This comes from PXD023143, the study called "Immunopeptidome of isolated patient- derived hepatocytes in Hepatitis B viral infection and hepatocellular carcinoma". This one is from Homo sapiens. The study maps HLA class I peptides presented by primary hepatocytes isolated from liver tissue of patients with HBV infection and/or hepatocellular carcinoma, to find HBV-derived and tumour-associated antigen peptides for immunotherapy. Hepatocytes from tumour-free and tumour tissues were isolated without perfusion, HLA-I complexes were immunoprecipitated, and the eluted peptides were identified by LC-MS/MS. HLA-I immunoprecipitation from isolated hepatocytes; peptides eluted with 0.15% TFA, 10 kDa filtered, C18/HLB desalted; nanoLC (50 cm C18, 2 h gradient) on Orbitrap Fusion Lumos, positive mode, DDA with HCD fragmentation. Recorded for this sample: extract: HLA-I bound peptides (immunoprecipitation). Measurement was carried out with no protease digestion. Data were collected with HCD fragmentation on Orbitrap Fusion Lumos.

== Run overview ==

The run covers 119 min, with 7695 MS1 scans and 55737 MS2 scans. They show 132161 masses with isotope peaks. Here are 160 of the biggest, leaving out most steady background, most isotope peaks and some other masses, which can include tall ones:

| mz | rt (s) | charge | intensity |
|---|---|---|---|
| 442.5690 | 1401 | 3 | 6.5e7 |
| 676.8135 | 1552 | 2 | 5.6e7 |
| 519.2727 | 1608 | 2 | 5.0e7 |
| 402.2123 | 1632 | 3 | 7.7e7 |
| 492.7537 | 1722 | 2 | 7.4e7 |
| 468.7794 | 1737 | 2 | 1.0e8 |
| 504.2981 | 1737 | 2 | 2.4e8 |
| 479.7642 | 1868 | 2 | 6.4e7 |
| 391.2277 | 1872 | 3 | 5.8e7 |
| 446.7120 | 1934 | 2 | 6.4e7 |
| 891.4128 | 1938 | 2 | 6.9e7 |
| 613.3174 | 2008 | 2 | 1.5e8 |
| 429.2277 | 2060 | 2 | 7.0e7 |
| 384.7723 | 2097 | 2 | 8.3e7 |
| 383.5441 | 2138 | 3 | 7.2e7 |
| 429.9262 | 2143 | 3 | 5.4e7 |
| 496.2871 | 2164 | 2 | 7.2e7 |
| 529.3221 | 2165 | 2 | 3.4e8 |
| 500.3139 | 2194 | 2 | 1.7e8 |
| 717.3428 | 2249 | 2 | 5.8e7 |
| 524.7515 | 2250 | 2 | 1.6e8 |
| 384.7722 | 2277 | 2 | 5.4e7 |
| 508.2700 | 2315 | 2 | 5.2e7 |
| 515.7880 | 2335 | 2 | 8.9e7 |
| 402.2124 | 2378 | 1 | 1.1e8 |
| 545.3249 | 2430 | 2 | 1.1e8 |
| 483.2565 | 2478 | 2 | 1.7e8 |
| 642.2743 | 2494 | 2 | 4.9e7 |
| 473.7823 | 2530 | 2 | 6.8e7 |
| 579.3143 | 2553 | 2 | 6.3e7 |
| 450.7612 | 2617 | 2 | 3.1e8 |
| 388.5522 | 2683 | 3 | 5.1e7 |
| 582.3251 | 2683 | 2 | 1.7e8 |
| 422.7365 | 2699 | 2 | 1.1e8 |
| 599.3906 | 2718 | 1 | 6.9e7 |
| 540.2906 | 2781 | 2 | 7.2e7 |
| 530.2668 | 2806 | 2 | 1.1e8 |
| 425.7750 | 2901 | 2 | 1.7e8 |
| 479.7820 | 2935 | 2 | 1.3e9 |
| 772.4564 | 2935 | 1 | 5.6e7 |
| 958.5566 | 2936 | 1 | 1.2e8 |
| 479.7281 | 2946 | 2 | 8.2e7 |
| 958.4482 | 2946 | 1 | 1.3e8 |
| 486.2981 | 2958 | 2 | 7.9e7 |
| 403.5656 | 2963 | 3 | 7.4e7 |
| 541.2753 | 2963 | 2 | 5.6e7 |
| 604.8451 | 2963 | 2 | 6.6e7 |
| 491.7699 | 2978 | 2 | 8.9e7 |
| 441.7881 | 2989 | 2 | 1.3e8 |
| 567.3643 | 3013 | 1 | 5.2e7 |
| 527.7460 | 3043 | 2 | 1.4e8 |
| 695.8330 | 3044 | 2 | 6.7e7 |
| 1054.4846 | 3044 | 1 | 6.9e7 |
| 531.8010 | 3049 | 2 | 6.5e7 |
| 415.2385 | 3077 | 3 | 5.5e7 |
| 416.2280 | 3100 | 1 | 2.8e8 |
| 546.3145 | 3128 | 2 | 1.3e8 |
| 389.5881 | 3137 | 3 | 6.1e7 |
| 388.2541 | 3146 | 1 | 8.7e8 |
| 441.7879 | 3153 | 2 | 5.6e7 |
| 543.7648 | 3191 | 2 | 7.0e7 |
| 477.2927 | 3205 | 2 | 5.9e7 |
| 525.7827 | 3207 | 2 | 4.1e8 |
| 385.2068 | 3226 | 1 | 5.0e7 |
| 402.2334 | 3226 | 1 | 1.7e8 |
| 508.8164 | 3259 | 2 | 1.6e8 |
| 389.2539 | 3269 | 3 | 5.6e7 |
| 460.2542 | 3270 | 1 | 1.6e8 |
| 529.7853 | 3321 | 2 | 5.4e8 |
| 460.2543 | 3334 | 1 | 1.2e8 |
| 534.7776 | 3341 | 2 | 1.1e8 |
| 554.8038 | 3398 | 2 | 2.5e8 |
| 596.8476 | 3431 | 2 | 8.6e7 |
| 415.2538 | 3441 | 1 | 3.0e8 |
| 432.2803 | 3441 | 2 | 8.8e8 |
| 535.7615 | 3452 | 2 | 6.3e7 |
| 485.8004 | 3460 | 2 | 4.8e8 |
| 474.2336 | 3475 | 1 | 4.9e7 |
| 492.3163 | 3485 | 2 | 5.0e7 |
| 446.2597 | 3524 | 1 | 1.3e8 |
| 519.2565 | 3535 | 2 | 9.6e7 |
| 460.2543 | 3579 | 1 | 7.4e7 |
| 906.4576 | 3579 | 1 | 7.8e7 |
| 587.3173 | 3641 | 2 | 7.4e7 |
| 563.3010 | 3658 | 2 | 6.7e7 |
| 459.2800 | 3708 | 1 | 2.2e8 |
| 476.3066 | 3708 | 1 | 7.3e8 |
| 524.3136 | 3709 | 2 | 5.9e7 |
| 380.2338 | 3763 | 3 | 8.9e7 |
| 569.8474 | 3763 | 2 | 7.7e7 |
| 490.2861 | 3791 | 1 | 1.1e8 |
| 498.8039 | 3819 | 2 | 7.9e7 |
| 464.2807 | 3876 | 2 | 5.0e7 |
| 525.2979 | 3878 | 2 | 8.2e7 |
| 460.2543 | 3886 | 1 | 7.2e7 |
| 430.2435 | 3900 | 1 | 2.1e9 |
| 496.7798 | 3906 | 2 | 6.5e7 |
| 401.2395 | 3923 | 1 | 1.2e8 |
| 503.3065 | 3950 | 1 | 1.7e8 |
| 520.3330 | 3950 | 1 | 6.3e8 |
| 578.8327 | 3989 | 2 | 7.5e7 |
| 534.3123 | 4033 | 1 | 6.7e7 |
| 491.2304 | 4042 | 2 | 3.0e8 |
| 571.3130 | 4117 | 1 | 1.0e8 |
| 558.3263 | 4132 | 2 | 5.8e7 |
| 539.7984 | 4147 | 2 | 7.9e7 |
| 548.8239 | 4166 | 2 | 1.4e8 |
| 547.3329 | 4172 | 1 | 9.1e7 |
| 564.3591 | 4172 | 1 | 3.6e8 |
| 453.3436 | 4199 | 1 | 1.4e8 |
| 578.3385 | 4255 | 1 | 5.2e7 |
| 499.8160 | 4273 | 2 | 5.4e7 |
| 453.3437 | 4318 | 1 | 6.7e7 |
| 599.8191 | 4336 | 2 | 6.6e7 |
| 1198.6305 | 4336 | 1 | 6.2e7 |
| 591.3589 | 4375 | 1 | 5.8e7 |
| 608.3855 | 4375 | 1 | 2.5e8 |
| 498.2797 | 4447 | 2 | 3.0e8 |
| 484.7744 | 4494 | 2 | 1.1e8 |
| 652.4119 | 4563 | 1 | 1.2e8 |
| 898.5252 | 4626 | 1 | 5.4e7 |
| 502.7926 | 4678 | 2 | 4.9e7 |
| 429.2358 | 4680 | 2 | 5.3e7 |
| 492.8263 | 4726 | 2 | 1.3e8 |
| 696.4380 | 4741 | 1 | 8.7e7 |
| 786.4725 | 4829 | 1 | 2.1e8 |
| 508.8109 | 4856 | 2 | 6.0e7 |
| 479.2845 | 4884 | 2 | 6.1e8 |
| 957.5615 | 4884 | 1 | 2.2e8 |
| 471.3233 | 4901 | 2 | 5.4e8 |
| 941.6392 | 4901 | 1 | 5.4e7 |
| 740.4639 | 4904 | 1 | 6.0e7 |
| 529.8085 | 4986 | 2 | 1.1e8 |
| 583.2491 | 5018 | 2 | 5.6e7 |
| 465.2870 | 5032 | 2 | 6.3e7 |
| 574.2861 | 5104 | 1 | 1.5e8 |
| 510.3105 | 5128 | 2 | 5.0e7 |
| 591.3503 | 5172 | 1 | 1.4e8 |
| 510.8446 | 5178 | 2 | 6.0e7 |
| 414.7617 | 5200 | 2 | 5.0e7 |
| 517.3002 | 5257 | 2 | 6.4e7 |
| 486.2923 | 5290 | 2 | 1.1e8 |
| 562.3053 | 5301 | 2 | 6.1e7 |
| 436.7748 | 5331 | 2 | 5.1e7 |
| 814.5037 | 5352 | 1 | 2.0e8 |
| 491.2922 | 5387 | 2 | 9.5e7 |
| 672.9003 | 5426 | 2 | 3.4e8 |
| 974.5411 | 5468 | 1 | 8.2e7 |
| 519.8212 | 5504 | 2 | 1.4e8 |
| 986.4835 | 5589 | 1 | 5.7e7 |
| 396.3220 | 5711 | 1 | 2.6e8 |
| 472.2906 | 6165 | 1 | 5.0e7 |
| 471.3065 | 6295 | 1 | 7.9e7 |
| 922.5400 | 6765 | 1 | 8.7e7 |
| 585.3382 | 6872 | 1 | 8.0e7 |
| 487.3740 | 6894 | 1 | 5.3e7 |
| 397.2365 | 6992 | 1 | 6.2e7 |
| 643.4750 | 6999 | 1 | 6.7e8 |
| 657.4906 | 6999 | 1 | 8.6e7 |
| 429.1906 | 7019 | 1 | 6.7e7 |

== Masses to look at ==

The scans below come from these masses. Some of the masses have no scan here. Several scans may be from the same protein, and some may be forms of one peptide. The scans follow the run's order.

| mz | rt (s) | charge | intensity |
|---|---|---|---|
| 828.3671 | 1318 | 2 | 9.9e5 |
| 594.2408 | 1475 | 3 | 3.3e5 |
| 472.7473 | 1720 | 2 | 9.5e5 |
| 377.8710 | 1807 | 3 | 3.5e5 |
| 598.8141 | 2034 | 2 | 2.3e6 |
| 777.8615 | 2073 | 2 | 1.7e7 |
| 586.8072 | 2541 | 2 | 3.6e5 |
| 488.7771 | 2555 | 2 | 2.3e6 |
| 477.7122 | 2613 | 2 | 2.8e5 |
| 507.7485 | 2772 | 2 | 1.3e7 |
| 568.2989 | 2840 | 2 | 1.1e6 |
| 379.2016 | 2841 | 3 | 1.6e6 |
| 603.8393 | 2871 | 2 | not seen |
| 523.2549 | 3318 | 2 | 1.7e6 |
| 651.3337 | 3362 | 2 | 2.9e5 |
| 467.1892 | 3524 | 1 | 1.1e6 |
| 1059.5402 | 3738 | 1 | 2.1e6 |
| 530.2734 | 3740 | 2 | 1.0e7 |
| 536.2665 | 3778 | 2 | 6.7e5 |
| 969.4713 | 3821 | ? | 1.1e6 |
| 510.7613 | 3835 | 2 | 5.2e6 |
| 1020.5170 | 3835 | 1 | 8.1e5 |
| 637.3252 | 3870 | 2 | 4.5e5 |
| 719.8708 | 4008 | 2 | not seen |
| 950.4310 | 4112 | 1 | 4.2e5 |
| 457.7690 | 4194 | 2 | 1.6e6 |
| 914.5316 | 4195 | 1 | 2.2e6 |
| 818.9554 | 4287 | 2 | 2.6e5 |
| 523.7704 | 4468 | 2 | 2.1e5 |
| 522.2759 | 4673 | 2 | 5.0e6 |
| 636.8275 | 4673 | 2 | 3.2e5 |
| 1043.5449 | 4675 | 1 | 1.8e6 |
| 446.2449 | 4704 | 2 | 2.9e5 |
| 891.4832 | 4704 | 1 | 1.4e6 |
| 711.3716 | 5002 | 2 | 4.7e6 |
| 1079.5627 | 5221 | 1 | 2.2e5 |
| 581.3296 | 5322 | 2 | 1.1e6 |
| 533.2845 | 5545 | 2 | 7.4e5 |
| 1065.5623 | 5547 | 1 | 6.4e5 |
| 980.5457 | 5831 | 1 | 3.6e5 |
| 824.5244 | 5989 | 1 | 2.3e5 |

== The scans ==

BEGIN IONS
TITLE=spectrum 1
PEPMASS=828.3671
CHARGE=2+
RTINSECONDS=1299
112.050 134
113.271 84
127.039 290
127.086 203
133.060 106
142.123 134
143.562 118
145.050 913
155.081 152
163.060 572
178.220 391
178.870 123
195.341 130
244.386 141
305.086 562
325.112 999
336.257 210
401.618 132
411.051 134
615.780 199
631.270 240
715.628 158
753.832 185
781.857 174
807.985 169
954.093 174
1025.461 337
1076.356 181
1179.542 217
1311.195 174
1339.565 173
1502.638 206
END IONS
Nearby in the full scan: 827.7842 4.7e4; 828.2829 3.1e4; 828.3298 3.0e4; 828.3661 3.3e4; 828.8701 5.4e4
Peak assignments: -
Sequence: none found

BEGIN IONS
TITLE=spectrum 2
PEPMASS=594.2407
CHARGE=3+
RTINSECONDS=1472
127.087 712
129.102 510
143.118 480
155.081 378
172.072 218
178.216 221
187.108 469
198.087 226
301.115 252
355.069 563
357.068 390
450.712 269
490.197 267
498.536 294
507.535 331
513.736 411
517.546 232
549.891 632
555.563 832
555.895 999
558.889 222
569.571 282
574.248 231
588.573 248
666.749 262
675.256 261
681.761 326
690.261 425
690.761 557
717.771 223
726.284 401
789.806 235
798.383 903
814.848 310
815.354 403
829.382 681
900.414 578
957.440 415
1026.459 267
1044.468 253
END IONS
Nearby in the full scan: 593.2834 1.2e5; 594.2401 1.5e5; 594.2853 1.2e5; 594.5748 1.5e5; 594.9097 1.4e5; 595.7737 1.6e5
Peak assignments: -
Sequence: no peptide assigned

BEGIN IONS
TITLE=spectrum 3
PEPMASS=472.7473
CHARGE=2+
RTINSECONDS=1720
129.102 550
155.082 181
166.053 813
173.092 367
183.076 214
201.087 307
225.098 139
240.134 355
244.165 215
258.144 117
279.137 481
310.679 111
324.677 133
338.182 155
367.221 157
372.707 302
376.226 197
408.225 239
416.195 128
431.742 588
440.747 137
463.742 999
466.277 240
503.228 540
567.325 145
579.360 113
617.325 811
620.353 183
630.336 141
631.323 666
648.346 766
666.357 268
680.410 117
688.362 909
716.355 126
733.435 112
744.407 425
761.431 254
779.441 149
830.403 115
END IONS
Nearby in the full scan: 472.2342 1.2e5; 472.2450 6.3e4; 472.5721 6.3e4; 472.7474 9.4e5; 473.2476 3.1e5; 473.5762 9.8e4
Peak assignments: y(1) = 166.053 | a(2) = 173.092 | b(2)-H2O = 183.076 | b(2) = 201.087 | internal SH = 225.098 | y(2) = 279.137 | b(6)-H2O(2+) = 324.677 | internal SHI = 338.182 | y(6)(2+) = 372.707 | y(7)-CH4SO(2+) = 376.226 | y(7)(2+) = 408.225 | y(3) = 416.195 | parent-CH4SO(2+) = 440.747 | parent-H2O(2+) = 463.742 | internal LKSH = 466.277 | y(4) = 503.228 | y(5)-CH4SO = 567.325 | y(5) = 631.323 | b(6)-H2O = 648.346 | b(6) = 666.357 | y(6)-CH4SO = 680.410 | y(6) = 744.407 | b(7)-H2O = 761.431 | b(7) = 779.441
Sequence: EALKSHIM(ox) [99%]
From: T-complex protein 1 subunit epsilon (CCT5, P48643)

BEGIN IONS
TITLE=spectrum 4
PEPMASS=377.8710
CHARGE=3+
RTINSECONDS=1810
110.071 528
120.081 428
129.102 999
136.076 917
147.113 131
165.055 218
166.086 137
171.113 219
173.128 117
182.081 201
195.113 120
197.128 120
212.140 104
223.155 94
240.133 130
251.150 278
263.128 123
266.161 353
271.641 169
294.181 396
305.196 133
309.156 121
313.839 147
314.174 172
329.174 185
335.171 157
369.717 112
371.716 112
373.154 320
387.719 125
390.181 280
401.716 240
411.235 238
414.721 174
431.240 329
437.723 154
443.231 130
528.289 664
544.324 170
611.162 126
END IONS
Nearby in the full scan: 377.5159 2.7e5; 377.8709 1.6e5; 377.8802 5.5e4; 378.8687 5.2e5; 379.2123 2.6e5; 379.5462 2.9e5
Peak assignments: imm(H) = 110.071 | imm(F) = 120.081 | y(1) = 166.086 | b(2)-CH4SO = 212.140 | y(2) = 294.181 | y(8)(3+) = 335.171 | y(6)(2+) = 371.716 | b(3)-NH3 = 373.154 | b(3) = 390.181 | y(3) = 431.240 | y(4) = 544.324
Sequence: KM(ox)NPTIHKF [99%]
From: Tryptophan 2,3-dioxygenase (TDO2, P48775)

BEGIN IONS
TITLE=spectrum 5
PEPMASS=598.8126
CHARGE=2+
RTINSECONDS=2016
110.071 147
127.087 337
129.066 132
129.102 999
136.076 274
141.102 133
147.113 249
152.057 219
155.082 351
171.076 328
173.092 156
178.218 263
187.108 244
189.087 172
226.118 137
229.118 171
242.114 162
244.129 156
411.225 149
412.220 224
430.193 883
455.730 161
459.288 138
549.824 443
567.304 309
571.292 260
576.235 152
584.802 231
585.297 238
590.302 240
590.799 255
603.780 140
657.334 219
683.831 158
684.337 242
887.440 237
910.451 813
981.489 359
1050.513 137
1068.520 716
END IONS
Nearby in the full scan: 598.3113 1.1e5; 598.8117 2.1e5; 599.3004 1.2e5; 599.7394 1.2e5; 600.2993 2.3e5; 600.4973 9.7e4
Peak assignments: y(1)-H2O = 129.102 | imm(Y) = 136.076 | y(1) = 147.113 | y(3) = 411.225 | y(8)(2+) = 455.730 | parent-NH3(2+) = 590.302 | parent-NH3(2+)+i = 590.799 | b(9) = 887.440 | y(8) = 910.451 | y(9) = 981.489 | b(10) = 1050.513 | y(10) = 1068.520
Sequence: KSAPSDSLTYK [99%]
From: Rab3 GTPase-activating protein catalytic subunit (RAB3GAP1, Q15042)

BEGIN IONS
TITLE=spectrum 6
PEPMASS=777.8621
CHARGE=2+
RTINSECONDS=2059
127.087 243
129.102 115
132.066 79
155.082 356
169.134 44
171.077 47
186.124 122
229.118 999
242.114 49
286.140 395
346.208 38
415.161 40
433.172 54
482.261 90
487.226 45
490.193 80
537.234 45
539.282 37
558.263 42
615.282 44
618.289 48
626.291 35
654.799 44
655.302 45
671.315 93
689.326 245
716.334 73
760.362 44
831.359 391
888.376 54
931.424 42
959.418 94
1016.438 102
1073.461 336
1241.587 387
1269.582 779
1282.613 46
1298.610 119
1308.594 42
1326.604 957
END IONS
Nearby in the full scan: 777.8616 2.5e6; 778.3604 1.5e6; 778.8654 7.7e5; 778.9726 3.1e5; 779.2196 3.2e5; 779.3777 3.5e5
Peak assignments: -
Sequence: not identified

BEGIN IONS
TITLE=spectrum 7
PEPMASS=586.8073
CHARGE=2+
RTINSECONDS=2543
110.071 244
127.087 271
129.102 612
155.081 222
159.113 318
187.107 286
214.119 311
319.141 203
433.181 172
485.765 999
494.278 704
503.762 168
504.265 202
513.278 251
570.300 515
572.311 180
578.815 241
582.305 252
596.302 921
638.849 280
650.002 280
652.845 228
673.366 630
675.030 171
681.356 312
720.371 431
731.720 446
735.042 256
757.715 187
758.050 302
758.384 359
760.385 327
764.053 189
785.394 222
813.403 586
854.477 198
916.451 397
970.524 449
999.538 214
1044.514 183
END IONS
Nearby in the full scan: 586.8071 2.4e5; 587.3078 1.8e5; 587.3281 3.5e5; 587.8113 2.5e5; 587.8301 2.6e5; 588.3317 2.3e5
Peak assignments: imm(H) = 110.071 | y(2) = 319.141 | y(3) = 433.181 | b(8) = 854.477 | y(8) = 916.451 | y(9) = 1044.514
Sequence: KQLDAAINHY [90%]
From: Intraflagellar transport protein 172 homolog (IFT172, Q9UG01)

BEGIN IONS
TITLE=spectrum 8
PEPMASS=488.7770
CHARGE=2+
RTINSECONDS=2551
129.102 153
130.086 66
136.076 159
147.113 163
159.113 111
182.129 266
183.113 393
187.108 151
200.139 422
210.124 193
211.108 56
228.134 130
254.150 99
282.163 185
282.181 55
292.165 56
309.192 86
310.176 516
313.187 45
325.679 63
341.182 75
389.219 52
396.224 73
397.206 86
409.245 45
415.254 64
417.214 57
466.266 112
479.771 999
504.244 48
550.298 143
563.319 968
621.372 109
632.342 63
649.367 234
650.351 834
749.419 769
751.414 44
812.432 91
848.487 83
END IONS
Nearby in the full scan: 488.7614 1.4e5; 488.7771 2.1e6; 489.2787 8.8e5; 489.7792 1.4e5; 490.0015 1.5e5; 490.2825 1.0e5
Peak assignments: y(1)-H2O = 129.102 | y(1)-NH3 = 130.086 | imm(Y) = 136.076 | y(1) = 147.113 | internal VS-CO = 159.113 | internal VS = 187.108 | a(2) = 200.139 | b(2)-H2O = 210.124 | b(2)-NH3 = 211.108 | b(2) = 228.134 | internal PGV = 254.150 | y(5)(2+) = 282.163 | y(2)-H2O = 292.165 | b(3)-H2O = 309.192 | y(2) = 310.176 | y(6)(2+) = 325.679 | internal VSPG = 341.182 | b(4)-H2O = 396.224 | b(4)-NH3 = 397.206 | y(3) = 409.245 | internal PGVY = 417.214 | y(4) = 466.266 | parent-H2O(2+) = 479.771 | b(6)-H2O = 550.298 | y(5) = 563.319 | y(6)-H2O = 632.342 | b(7)-H2O = 649.367 | y(6) = 650.351 | y(7) = 749.419 | b(8)-H2O = 812.432 | y(8) = 848.487
Sequence: QVVSPGVYK [99%]
From: Ciliary microtubule associated protein 1B (CIMAP1B, A8MYP8)

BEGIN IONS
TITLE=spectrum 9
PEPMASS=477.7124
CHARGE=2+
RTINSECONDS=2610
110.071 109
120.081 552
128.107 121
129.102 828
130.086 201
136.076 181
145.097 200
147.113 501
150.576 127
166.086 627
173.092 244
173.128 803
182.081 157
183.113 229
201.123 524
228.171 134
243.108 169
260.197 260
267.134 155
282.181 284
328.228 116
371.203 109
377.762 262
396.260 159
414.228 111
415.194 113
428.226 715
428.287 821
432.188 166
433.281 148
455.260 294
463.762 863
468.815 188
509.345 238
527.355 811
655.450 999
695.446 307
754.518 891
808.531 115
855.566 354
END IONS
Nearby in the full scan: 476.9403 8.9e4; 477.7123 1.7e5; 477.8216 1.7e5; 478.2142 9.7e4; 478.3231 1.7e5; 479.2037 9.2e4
Peak assignments: imm(F) = 120.081 | a(2) = 145.097 | y(1) = 166.086 | b(2) = 173.092 | y(2) = 267.134 | b(4) = 415.194
Sequence: TANQASDTF [90%]
From: Adipogenesis regulatory factor (ADIRF, Q15847)
Probably co-isolated: VTVKGPILK [z=2] - y(1) = 147.113 | b(2) = 201.123 | y(2) = 260.197 | b(4) = 428.287 | y(5) = 527.355 | y(6) = 655.450 | b(7) = 695.446 | y(7) = 754.518 | b(8) = 808.531 | y(8) = 855.566

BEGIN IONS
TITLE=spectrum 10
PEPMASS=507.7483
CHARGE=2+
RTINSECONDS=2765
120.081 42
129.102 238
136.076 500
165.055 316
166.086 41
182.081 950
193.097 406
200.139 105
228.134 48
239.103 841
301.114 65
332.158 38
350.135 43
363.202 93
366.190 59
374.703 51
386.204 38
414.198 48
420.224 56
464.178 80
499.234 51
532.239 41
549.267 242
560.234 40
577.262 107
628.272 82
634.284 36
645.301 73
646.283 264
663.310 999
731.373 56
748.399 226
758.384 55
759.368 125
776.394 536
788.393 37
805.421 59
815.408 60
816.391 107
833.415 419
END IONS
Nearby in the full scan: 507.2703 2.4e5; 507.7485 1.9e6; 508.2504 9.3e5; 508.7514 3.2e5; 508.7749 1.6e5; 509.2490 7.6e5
Peak assignments: imm(Y) = 136.076 | y(1) = 182.081 | b(2) = 200.139 | internal NI = 228.134 | y(2) = 239.103 | internal GEN = 301.114 | b(6)(2+) = 332.158 | internal YGE = 350.135 | b(3) = 363.202 | internal GENI = 414.198 | b(4) = 420.224 | internal YGEN = 464.178 | parent-NH3(2+) = 499.234 | b(5)-NH3 = 532.239 | b(5) = 549.267 | y(5)-H2O = 577.262 | y(6)-H2O = 634.284 | b(6)-H2O = 645.301 | b(6)-NH3 = 646.283 | b(6) = 663.310 | a(7) = 748.399 | b(7)-H2O = 758.384 | b(7)-NH3 = 759.368 | b(7) = 776.394 | a(8) = 805.421 | b(8)-H2O = 815.408 | b(8)-NH3 = 816.391 | b(8) = 833.415
Sequence: KAYGENIGY [99%]
From: Sodium/potassium-transporting ATPase subunit beta-1 (ATP1B1, P05026)

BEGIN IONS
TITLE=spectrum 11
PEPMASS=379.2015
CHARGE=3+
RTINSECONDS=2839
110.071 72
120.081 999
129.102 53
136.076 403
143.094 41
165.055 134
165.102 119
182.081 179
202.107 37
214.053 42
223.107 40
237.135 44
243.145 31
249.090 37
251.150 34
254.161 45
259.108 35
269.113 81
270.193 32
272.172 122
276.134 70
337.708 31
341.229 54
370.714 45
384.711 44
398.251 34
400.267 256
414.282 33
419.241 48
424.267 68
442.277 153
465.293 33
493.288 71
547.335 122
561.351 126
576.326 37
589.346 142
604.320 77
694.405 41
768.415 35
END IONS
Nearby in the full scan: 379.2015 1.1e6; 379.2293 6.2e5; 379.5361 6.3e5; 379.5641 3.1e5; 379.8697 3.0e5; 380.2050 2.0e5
Peak assignments: imm(H) = 110.071 | imm(F) = 120.081 | imm(Y) = 136.076 | y(1) = 182.081 | internal HV = 237.135 | internal NK = 243.145 | internal IH = 251.150 | b(2)-NH3 = 259.108 | y(2) = 269.113 | b(2) = 276.134 | b(6)(2+) = 384.711 | internal NKIH = 493.288 | b(6) = 768.415
Sequence: FQNKIHVSY [99%]
From: Kinectin (KTN1, Q86UP2)
Probably co-isolated: RLATFFPRK [z=3] - b(2) = 270.193 | b(3) = 341.229 | y(3) = 400.267 | b(4) = 442.277 | y(4) = 547.335 | b(5) = 589.346 | y(5) = 694.405

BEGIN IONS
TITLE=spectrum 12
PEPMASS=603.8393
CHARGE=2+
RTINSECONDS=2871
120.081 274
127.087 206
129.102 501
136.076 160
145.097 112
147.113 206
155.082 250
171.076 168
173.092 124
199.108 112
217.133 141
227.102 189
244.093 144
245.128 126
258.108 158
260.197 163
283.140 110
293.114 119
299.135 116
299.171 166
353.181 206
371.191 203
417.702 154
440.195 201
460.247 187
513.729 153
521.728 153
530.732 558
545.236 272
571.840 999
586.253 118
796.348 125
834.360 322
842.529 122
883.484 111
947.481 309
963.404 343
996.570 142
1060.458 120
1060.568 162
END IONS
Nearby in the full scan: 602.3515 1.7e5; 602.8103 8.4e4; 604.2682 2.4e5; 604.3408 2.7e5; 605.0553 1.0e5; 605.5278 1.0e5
Peak assignments: y(1)-H2O = 129.102 | a(2) = 145.097 | y(1) = 147.113 | b(2)-H2O = 155.082 | b(2) = 173.092 | y(2) = 260.197 | b(3)-H2O = 283.140 | b(7)(2+) = 417.702 | parent-CH4SO(2+) = 571.840 | y(7)-CH4SO = 842.529 | b(8)-CH4SO = 883.484 | b(8) = 947.481 | b(9)-CH4SO = 996.570 | b(9) = 1060.568
Sequence: ATQM(ox)VRMILK [65%] / ATQMVRM(ox)ILK [25%]
Positional isomers that this scan does not fully resolve.
From: T-complex protein 1 subunit epsilon (CCT5, P48643)

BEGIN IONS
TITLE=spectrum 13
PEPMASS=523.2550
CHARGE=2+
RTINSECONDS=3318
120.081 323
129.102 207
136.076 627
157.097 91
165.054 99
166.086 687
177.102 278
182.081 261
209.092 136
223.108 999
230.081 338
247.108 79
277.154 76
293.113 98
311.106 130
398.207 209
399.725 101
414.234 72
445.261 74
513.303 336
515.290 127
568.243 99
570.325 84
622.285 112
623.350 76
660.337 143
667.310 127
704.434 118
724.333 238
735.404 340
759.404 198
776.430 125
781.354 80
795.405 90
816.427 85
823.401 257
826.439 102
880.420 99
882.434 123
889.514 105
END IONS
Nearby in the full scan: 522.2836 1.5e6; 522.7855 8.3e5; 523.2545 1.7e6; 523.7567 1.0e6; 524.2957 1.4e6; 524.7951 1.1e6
Peak assignments: imm(F) = 120.081 | internal VG-CO = 129.102 | imm(Y) = 136.076 | internal VG = 157.097 | y(1) = 166.086 | y(2) = 223.108 | b(2)-CH4SO = 247.108 | b(2) = 311.106 | internal KEVG = 414.234 | b(4) = 568.243 | b(6)-CH4SO = 660.337 | b(5) = 667.310 | b(6) = 724.333 | y(7) = 735.404 | b(7)-CH4SO = 759.404 | a(7) = 795.405 | b(8)-CH4SO = 816.427 | b(7) = 823.401 | b(8) = 880.420 | y(8) = 882.434
Sequence: YM(ox)KEVGVGF [99%]
From: Fatty acid-binding protein, adipocyte (FABP4, P15090)

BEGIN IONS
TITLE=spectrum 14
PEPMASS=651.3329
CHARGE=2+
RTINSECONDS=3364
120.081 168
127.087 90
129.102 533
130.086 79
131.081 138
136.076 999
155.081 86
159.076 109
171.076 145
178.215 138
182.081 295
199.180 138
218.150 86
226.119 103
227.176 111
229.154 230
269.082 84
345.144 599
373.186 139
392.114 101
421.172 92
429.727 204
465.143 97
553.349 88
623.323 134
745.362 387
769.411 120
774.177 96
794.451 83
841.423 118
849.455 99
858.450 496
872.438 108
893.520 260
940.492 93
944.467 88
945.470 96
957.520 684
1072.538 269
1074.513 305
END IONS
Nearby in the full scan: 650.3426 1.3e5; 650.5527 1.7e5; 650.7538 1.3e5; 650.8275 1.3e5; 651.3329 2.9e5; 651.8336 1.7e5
Peak assignments: imm(Y) = 136.076 | y(1) = 182.081 | y(2) = 345.144 | b(6)(2+) = 373.186 | b(7)(2+) = 429.727 | b(6) = 745.362 | b(7)-CH4SO = 794.451 | b(7)-NH3 = 841.423 | b(7) = 858.450 | b(8)-CH4SO = 893.520 | b(8)-NH3 = 940.492 | b(8) = 957.520
Sequence: KVM(ox)QQNLVYY [99%]
From: Cartilage-associated protein (CRTAP, O75718)

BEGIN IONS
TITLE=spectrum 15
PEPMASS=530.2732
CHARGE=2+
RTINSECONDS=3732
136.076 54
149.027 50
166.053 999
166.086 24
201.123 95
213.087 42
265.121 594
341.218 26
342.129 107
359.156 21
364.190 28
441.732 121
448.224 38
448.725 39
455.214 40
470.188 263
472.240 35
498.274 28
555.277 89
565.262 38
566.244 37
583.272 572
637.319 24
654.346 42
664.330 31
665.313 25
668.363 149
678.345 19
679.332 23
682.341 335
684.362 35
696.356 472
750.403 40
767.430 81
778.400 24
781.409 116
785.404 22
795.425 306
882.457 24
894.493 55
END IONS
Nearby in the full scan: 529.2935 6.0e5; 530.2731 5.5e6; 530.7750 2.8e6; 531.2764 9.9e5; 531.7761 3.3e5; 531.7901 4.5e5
Peak assignments: y(1) = 166.053 | y(2)-CH4SO = 201.123 | internal PD = 213.087 | y(2) = 265.121 | internal QIV = 341.218 | internal PDE = 342.129 | y(3) = 364.190 | b(4) = 455.214 | internal PDEQ = 470.188 | parent-CH4SO(2+) = 498.274 | a(5) = 555.277 | b(5)-H2O = 565.262 | b(5)-NH3 = 566.244 | b(5) = 583.272 | a(6) = 668.363 | b(6)-H2O = 678.345 | b(6)-NH3 = 679.332 | internal PDEQIV = 682.341 | b(6) = 696.356 | a(7) = 767.430 | b(7)-NH3 = 778.400 | y(7)-CH4SO = 785.404 | b(7) = 795.425 | y(8)-CH4SO = 882.457 | b(8) = 894.493
Sequence: IPDEQIVVM(ox) [99%]
From: Legumain (LGMN, Q99538)

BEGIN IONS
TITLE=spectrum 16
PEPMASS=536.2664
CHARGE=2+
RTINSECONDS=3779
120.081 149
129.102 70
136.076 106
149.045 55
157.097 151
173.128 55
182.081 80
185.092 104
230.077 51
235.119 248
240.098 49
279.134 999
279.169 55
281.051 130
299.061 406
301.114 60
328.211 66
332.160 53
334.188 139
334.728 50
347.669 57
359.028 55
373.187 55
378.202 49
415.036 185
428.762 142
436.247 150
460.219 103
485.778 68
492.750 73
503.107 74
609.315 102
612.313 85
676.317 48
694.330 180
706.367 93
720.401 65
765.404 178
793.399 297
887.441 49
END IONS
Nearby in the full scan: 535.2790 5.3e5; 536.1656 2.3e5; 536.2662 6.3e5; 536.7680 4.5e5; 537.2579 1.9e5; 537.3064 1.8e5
Peak assignments: imm(F) = 120.081 | imm(Y) = 136.076 | a(2) = 157.097 | y(1) = 182.081 | b(2) = 185.092 | internal PH = 235.119 | y(2) = 279.134 | b(3) = 332.160 | internal PHV = 334.188 | b(6)(2+) = 347.669 | internal PFQ = 373.187 | y(3) = 378.202 | b(4) = 460.219 | y(8)(2+) = 492.750 | y(5) = 612.313 | b(6)-H2O = 676.317 | b(6) = 694.330 | internal PFQPHV = 706.367 | a(7) = 765.404 | b(7) = 793.399 | y(7) = 887.441
Sequence: SPFQPHVPY [99%]
From: Protein LSM14 homolog B (LSM14B, Q9BX40)

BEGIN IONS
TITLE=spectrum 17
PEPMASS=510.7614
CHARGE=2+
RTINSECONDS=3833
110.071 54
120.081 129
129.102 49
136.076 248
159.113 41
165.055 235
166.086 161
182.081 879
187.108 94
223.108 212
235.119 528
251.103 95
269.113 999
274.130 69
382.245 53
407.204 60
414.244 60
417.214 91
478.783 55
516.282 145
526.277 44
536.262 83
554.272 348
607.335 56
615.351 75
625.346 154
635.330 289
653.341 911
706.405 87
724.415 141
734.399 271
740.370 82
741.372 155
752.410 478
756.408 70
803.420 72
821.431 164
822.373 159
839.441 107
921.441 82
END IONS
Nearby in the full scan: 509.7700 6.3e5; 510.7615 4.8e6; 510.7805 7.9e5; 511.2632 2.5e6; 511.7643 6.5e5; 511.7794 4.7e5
Peak assignments: imm(H) = 110.071 | imm(F) = 120.081 | imm(Y) = 136.076 | internal VS-CO = 159.113 | y(1) = 182.081 | internal VS = 187.108 | b(2) = 235.119 | y(2)-H2O = 251.103 | y(2) = 269.113 | b(4) = 407.204 | internal PTAF = 417.214 | internal PTAFV = 516.282 | a(5) = 526.277 | b(5)-H2O = 536.262 | b(5) = 554.272 | internal PTAFVV = 615.351 | a(6) = 625.346 | b(6)-H2O = 635.330 | b(6) = 653.341 | a(7) = 724.415 | b(7)-H2O = 734.399 | b(7) = 752.410 | b(8)-H2O = 821.431 | b(8) = 839.441
Sequence: HPTAFVVSY [99%]
From: Antigen peptide transporter 1 (TAP1, Q03518)

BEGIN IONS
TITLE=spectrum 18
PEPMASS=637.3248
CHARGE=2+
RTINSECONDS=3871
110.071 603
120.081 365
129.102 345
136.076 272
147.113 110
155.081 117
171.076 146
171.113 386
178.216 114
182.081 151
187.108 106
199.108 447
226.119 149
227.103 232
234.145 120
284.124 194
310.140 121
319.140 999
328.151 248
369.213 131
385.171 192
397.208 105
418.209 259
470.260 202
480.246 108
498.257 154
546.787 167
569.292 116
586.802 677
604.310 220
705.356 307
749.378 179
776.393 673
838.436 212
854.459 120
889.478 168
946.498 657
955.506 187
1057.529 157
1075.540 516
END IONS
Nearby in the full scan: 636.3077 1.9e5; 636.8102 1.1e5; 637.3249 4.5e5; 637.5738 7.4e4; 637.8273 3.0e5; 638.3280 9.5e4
Peak assignments: imm(H) = 110.071 | imm(Y) = 136.076 | a(2) = 171.113 | y(1) = 182.081 | internal SV = 187.108 | b(2) = 199.108 | internal PE = 227.103 | internal PEG = 284.124 | b(3)-H2O = 310.140 | y(2) = 319.140 | b(3) = 328.151 | b(4) = 385.171 | internal PEGL = 397.208 | y(3) = 418.209 | a(5) = 470.260 | b(5)-H2O = 480.246 | b(5) = 498.257 | b(11)(2+) = 546.787 | b(6) = 569.292 | y(11)(2+) = 586.802 | y(5) = 604.310 | y(6) = 705.356 | y(7) = 776.393 | b(9)-H2O = 838.436 | y(8) = 889.478 | y(9) = 946.498 | b(10) = 955.506 | y(10)-H2O = 1057.529 | y(10) = 1075.540
Sequence: TPEGLATSVVHY [99%]
From: Proline-rich protein 12 (PRR12, Q9ULL5)

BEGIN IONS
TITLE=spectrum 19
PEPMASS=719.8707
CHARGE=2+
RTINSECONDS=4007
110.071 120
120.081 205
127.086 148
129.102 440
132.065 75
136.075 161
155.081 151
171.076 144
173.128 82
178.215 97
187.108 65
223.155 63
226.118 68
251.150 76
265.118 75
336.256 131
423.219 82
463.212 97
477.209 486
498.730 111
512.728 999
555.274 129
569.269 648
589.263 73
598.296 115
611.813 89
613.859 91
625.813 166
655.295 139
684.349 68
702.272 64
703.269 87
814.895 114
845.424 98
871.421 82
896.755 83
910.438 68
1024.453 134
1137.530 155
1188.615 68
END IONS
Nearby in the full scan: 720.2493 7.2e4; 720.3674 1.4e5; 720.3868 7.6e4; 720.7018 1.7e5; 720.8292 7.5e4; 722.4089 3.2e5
Peak assignments: -
Sequence: unidentified

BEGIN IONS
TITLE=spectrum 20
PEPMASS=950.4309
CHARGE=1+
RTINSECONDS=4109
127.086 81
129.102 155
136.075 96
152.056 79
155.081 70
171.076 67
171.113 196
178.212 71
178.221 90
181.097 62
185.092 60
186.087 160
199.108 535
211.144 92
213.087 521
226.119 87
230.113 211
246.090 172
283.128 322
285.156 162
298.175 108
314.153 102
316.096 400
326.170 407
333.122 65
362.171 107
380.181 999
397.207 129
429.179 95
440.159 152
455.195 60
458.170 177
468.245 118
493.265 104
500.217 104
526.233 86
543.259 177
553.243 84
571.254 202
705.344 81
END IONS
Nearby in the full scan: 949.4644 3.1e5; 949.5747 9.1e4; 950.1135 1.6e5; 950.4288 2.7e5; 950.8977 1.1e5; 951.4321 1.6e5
Peak assignments: imm(Y) = 136.075 | b(3) = 246.090 | y(2) = 283.128 | internal CPD = 316.096 | internal PDL = 326.170 | y(3)-H2O = 362.171 | y(3) = 380.181 | internal CPDL = 429.179 | b(5)-H2O = 440.159 | b(5) = 458.170 | y(4) = 493.265 | a(6) = 543.259 | b(6)-H2O = 553.243 | b(6) = 571.254 | y(6) = 705.344
Sequence: AACPDLPTY [99%]
From: Nicotinamide N-methyltransferase (NNMT, P40261)

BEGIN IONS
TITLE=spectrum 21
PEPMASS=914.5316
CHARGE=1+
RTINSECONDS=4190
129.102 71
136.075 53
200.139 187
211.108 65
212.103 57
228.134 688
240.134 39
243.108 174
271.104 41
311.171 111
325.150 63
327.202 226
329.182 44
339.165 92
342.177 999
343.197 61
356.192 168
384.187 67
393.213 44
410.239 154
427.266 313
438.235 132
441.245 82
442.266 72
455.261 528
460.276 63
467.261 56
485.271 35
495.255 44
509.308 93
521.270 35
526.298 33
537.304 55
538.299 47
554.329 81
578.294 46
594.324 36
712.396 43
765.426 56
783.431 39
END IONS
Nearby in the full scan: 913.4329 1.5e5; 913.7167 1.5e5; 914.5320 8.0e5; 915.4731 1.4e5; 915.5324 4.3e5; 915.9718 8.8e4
Peak assignments: a(2) = 200.139 | b(2) = 228.134 | internal QN = 243.108 | internal NIV = 327.202 | internal VGTA = 329.182 | b(3) = 342.177 | y(4)-H2O = 343.197 | internal QNI = 356.192 | a(4) = 427.266 | b(4)-NH3 = 438.235 | y(5)-H2O = 442.266 | b(4) = 455.261 | y(5) = 460.276 | b(5)-NH3 = 537.304 | b(5) = 554.329 | b(6)-NH3 = 594.324 | b(7) = 712.396 | b(8)-H2O = 765.426 | b(8) = 783.431
Sequence: VQNIVGTAL [99%]
From: Surfeit locus protein 4 (SURF4, O15260)

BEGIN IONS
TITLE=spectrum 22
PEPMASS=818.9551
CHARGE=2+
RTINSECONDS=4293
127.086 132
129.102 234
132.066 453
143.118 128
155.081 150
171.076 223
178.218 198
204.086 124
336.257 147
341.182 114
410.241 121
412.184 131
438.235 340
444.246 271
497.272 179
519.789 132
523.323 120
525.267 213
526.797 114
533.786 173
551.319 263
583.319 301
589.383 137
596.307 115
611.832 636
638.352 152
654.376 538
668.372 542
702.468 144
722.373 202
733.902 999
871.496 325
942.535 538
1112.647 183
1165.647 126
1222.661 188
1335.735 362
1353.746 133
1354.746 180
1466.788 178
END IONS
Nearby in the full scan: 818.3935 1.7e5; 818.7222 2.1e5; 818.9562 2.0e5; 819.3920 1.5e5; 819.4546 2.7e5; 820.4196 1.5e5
Peak assignments: -
Sequence: unidentified

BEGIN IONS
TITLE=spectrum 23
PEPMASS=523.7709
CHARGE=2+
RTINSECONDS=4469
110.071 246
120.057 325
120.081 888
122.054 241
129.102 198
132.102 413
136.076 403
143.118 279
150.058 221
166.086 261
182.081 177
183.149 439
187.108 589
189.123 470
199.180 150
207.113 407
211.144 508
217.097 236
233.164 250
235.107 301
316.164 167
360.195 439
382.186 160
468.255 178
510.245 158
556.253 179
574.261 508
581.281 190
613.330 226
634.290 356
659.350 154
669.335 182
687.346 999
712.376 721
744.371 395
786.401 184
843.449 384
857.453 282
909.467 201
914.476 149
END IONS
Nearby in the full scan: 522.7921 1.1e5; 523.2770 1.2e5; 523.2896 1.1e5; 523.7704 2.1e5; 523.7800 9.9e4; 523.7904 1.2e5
Peak assignments: imm(H) = 110.071 | imm(Y) = 136.076 | y(1) = 150.058 | y(3) = 360.195 | b(5)-H2O = 556.253 | b(5) = 574.261 | a(6) = 659.350 | b(6)-H2O = 669.335 | b(6) = 687.346 | y(8) = 909.467
Sequence: HATTYIPLM [99%]
From: Kinectin (KTN1, Q86UP2)

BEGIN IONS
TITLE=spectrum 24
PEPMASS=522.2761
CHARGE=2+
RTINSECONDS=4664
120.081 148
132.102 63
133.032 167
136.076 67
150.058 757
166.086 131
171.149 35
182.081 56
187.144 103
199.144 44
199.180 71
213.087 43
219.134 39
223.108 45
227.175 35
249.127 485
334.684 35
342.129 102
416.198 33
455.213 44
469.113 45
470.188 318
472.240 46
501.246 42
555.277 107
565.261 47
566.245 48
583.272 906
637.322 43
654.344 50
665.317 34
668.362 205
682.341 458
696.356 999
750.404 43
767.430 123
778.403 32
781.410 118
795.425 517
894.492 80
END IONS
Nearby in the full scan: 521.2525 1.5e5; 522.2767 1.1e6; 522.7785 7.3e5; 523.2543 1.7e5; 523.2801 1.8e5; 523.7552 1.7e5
Against scan 15, this peptide measures about 15.99 Da lighter. The peaks in common include that scan's b(4), b(5), b(6), b(7) and b(8). Moved by the same mass: scan 15's y(1) to 150.058, y(2) to 249.127.
Peak assignments: y(1) = 150.058 | internal VV-CO = 171.149 | internal VV = 199.144 | internal PD = 213.087 | y(2) = 249.127 | internal PDE = 342.129 | b(4) = 455.213 | internal PDEQ = 470.188 | a(5) = 555.277 | b(5)-H2O = 565.261 | b(5)-NH3 = 566.245 | b(5) = 583.272 | a(6) = 668.362 | internal PDEQIV = 682.341 | b(6) = 696.356 | a(7) = 767.430 | b(7)-NH3 = 778.403 | b(7) = 795.425 | b(8) = 894.492
Sequence: IPDEQIVVM [99%]
From: Legumain (LGMN, Q99538)

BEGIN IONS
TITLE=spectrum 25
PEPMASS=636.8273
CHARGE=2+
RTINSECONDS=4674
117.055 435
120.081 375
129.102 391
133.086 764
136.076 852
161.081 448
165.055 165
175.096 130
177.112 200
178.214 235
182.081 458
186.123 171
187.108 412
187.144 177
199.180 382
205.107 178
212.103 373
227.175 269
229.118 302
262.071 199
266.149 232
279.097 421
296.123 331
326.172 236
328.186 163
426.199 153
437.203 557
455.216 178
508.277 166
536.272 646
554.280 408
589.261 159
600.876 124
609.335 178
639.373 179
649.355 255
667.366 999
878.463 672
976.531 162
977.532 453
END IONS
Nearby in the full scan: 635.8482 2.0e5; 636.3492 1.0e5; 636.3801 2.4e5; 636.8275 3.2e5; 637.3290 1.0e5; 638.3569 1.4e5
Peak assignments: imm(Y) = 136.076 | y(1) = 182.081 | internal PN = 212.103 | internal VE = 229.118 | y(2)-NH3 = 279.097 | y(2) = 296.123 | b(3) = 326.172 | internal VEV = 328.186 | b(4)-H2O = 437.203 | b(4) = 455.216 | b(5)-H2O = 536.272 | b(5) = 554.280 | y(5)-NH3 = 589.261 | a(6) = 639.373 | b(6)-H2O = 649.355 | b(6) = 667.366 | b(8) = 878.463 | b(9) = 977.532
Sequence: EPVEVLPNVNY [99%]
From: BTB/POZ domain-containing protein 2 (BTBD2, Q9BX70)

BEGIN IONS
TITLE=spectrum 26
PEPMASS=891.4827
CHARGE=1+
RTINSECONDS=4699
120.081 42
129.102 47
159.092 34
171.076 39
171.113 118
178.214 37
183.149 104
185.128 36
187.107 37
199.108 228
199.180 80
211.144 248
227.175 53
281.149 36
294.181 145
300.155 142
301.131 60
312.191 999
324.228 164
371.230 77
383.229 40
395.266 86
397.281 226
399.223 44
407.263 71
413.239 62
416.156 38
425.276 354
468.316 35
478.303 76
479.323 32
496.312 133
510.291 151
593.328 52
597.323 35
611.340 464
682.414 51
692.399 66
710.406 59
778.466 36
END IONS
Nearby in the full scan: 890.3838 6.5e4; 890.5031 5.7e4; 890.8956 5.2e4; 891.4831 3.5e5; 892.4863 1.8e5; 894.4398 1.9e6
Peak assignments: a(2) = 171.113 | internal PL-CO = 183.149 | internal IA = 185.128 | b(2) = 199.108 | internal LI-CO = 199.180 | internal PL = 211.144 | internal LI = 227.175 | y(2) = 281.149 | internal IAD = 300.155 | b(3) = 312.191 | internal PLI = 324.228 | internal PLIA = 395.266 | a(4) = 397.281 | internal IADV = 399.223 | b(4)-H2O = 407.263 | internal LIAD = 413.239 | b(4) = 425.276 | a(5) = 468.316 | b(5)-H2O = 478.303 | b(5) = 496.312 | internal PLIAD = 510.291 | b(6)-H2O = 593.328 | b(6) = 611.340 | a(7) = 682.414 | b(7)-H2O = 692.399 | b(7) = 710.406
Sequence: TPLIADVY [99%]
From: N-acylethanolamine-hydrolyzing acid amidase (NAAA, Q02083)

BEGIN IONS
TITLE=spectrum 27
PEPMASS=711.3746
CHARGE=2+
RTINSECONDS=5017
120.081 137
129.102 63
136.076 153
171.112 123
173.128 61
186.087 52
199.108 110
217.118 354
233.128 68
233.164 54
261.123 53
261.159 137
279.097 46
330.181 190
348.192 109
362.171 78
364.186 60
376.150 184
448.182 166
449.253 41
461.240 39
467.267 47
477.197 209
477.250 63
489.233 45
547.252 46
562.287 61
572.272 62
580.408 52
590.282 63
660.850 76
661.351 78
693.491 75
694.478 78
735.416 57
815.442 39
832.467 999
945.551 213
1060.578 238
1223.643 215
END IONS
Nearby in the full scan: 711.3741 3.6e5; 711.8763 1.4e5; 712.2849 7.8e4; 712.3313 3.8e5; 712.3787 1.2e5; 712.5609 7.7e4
Peak assignments: imm(Y) = 136.076 | a(2) = 171.112 | b(2) = 199.108 | internal PY-CO = 233.128 | internal PY = 261.123 | internal YD = 279.097 | b(3) = 362.171 | internal PYD = 376.150 | b(4) = 477.197 | internal PYDL = 489.233 | a(5) = 562.287 | b(5)-H2O = 572.272 | b(5) = 590.282 | y(11)(2+) = 660.850 | y(11)(2+)+i = 661.351 | y(6) = 735.416 | y(7)-NH3 = 815.442 | y(7) = 832.467 | y(8) = 945.551 | y(9) = 1060.578 | y(10) = 1223.643
Sequence: TPYDLPGNLLRY [99%]
From: Leucine-rich repeat-containing protein 58 (LRRC58, Q96CX6)

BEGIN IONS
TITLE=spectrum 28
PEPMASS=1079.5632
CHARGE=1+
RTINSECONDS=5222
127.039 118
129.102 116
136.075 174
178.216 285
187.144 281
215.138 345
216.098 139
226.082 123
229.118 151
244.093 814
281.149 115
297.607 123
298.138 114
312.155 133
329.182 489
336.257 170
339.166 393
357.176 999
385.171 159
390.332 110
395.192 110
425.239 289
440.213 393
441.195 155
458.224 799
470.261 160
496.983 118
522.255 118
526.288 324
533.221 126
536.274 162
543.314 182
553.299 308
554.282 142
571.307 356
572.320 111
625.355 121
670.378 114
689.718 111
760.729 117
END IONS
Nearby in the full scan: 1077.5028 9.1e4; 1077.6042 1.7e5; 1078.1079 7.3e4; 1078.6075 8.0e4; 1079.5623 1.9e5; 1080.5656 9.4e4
Peak assignments: imm(Y) = 136.075 | a(2) = 187.144 | b(2) = 215.138 | y(2) = 281.149 | b(3) = 329.182 | internal LNE-H2O = 339.166 | internal LNE = 357.176 | b(4)-H2O = 440.213 | b(4)-NH3 = 441.195 | b(4) = 458.224 | internal LNEL = 470.261 | a(5) = 543.314 | b(5)-H2O = 553.299 | b(5)-NH3 = 554.282 | b(5) = 571.307 | b(6) = 670.378
Sequence: TLNELVEYV [65%] / TLNELVDYI [30%] / ITNEIVDYI [5%]
More than one sequence is compatible with the scan.
From: Serine/threonine-protein phosphatase 2A 56 kDa regulatory subunit alpha isoform (PPP2R5A, Q15172), if the peptide is right

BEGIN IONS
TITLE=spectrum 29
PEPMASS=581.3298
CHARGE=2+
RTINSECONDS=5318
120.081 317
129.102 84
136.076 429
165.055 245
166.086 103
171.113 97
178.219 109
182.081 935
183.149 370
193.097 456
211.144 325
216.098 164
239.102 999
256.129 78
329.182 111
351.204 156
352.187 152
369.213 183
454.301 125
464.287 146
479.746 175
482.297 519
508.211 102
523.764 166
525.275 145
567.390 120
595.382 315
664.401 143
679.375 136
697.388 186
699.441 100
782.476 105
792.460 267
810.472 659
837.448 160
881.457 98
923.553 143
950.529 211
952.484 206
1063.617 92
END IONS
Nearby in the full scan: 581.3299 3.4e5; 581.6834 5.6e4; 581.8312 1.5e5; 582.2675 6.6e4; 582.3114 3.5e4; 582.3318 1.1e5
Peak assignments: imm(Y) = 136.076 | internal IG = 171.113 | y(1) = 182.081 | a(2) = 183.149 | b(2) = 211.144 | internal SQ = 216.098 | y(2) = 239.102 | internal PAS = 256.129 | internal ISQ = 329.182 | b(4)-H2O = 351.204 | y(3) = 352.187 | b(4) = 369.213 | a(5) = 454.301 | b(5)-H2O = 464.287 | b(5) = 482.297 | a(6) = 567.390 | b(6) = 595.382 | b(7)-H2O = 664.401 | a(8) = 782.476 | b(8)-H2O = 792.460 | b(8) = 810.472 | b(9) = 923.553
Sequence: LPASLISQIGY [99%]
From: Nucleus accumbens-associated protein 2 (NACC2, Q96BF6)

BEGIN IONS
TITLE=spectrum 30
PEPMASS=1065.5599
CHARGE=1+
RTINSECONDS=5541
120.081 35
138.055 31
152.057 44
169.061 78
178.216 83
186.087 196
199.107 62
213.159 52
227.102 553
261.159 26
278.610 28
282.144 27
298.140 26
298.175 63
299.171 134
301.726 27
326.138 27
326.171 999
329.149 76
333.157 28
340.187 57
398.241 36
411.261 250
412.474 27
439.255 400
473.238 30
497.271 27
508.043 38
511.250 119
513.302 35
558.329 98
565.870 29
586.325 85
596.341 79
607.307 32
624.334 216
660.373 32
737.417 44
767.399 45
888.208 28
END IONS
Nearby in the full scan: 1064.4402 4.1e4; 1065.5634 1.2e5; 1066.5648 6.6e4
Peak assignments: imm(F) = 120.081 | b(2) = 186.087 | b(3) = 299.171 | y(2) = 329.149 | a(6) = 596.341 | b(6)-NH3 = 607.307 | b(6) = 624.334 | b(7) = 737.417 | y(6) = 767.399
Sequence: GQIPEVIFY [99%]
From: BTB/POZ domain-containing protein 2 (BTBD2, Q9BX70)

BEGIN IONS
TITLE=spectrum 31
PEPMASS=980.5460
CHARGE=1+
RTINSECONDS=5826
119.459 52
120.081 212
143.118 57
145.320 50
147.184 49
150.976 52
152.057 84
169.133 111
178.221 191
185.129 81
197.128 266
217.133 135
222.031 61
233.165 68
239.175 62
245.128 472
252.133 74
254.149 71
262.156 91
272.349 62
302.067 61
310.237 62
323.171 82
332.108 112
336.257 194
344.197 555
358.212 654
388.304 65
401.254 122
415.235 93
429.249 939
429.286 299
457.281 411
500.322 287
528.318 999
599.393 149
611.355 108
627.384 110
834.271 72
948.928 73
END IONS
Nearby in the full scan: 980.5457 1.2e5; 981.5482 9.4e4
Peak assignments: imm(F) = 120.081 | a(2) = 169.133 | b(2) = 197.128 | b(3) = 344.197 | internal PFI = 358.212 | internal PFIA = 429.249 | a(4) = 429.286 | b(4) = 457.281 | a(5) = 500.322 | b(5) = 528.318 | a(6) = 599.393 | b(6) = 627.384
Sequence: VPFIAVTSF [85%] / something unlisted [15%]
From: Ras GTPase-activating protein 4 (RASA4, O43374) (or a close relative)

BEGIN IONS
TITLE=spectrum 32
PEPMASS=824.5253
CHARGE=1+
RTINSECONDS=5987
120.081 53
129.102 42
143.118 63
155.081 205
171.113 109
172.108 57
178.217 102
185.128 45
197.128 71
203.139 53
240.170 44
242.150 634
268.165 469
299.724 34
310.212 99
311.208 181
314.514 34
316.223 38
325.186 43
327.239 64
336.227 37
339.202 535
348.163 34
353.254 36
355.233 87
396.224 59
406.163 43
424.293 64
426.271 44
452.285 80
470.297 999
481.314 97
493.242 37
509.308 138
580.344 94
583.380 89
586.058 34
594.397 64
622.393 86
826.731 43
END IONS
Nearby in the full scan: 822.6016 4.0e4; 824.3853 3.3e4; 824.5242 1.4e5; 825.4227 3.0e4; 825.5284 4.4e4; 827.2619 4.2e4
Peak assignments: a(2) = 143.118 | internal PG = 155.081 | b(2) = 171.113 | y(2)-H2O = 185.128 | y(2) = 203.139 | b(3) = 242.150 | internal LPG = 268.165 | y(3) = 316.223 | a(4) = 327.239 | internal ALPG = 339.202 | b(4) = 355.233 | a(5) = 424.293 | b(5) = 452.285 | y(5) = 470.297 | a(6) = 481.314 | b(6) = 509.308 | y(6) = 583.380 | a(7) = 594.397 | b(7) = 622.393
Sequence: GLALPGLAL [95%]
From: Antigen peptide transporter 1 (TAP1, Q03518)

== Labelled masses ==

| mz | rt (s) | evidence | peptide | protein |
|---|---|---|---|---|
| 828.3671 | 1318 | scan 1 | unknown | - |
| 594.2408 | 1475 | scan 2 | unknown | - |
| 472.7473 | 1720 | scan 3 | EALKSHIM(ox) | CCT5 |
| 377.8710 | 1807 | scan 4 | KM(ox)NPTIHKF | TDO2 |
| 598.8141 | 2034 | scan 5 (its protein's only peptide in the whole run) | KSAPSDSLTYK | RAB3GAP1 (rests on one peptide) |
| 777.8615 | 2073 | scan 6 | unknown | - |
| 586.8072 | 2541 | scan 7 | KQLDAAINHY | IFT172 |
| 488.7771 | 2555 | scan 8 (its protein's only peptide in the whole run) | QVVSPGVYK | CIMAP1B (rests on one peptide) |
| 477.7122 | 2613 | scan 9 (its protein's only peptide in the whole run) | TANQASDTF | ADIRF (rests on one peptide) |
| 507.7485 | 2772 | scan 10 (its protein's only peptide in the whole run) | KAYGENIGY | ATP1B1 (rests on one peptide) |
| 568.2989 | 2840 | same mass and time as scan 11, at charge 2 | FQNKIHVSY | KTN1 |
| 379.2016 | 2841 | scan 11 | FQNKIHVSY | KTN1 |
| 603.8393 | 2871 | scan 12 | ATQM(ox)VRMILK (site uncertain) | CCT5 |
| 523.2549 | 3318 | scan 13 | YM(ox)KEVGVGF | FABP4 |
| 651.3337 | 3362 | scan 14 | KVM(ox)QQNLVYY | CRTAP |
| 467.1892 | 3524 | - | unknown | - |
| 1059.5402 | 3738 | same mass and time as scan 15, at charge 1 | IPDEQIVVM(ox) | LGMN |
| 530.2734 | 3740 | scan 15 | IPDEQIVVM(ox) | LGMN |
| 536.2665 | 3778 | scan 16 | SPFQPHVPY | LSM14B |
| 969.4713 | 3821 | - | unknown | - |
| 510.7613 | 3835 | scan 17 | HPTAFVVSY | TAP1 |
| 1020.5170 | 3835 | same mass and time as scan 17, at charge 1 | HPTAFVVSY | TAP1 |
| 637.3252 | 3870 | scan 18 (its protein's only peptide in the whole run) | TPEGLATSVVHY | PRR12 (rests on one peptide) |
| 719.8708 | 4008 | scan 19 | unknown | - |
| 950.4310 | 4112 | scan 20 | AACPDLPTY | NNMT |
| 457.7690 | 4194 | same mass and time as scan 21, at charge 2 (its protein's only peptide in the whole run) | VQNIVGTAL | SURF4 (rests on one peptide) |
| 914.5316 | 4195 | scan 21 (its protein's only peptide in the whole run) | VQNIVGTAL | SURF4 (rests on one peptide) |
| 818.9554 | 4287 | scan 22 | unknown | - |
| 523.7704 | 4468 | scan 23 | HATTYIPLM | KTN1 |
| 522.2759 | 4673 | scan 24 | IPDEQIVVM | LGMN |
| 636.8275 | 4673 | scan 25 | EPVEVLPNVNY | BTBD2 |
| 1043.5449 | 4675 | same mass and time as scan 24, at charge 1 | IPDEQIVVM | LGMN |
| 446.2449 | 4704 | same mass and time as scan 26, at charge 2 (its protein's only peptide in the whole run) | TPLIADVY | NAAA (rests on one peptide) |
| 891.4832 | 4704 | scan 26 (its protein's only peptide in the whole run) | TPLIADVY | NAAA (rests on one peptide) |
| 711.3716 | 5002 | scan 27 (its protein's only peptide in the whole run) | TPYDLPGNLLRY | LRRC58 (rests on one peptide) |
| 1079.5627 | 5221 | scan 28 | TLNELVEYV (uncertain) | PPP2R5A, if the peptide is right |
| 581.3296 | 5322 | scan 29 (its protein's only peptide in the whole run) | LPASLISQIGY | NACC2 (rests on one peptide) |
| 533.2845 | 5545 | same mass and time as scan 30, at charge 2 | GQIPEVIFY | BTBD2 |
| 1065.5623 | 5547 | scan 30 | GQIPEVIFY | BTBD2 |
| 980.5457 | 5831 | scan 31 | VPFIAVTSF | RASA4 (or a close relative) |
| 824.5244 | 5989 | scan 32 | GLALPGLAL | TAP1 |

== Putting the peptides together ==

- Scans 3 and 12: 2 peptides of T-complex protein 1 subunit epsilon (CCT5, P48643). These scans cover residues 32-39 and 520-529 of its 541 residues.
- Scans 11 and 23: 2 peptides of Kinectin (KTN1, Q86UP2). These scans cover residues 229-237 and 390-398 of its 1357 residues.
- Scans 17 and 32: 2 peptides of Antigen peptide transporter 1 (TAP1, Q03518). These scans cover residues 104-112 and 136-144 of its 748 residues.
- Scans 25 and 30: 2 peptides of BTB/POZ domain-containing protein 2 (BTBD2, Q9BX70). These scans cover residues 455-465 and 516-524 of its 525 residues.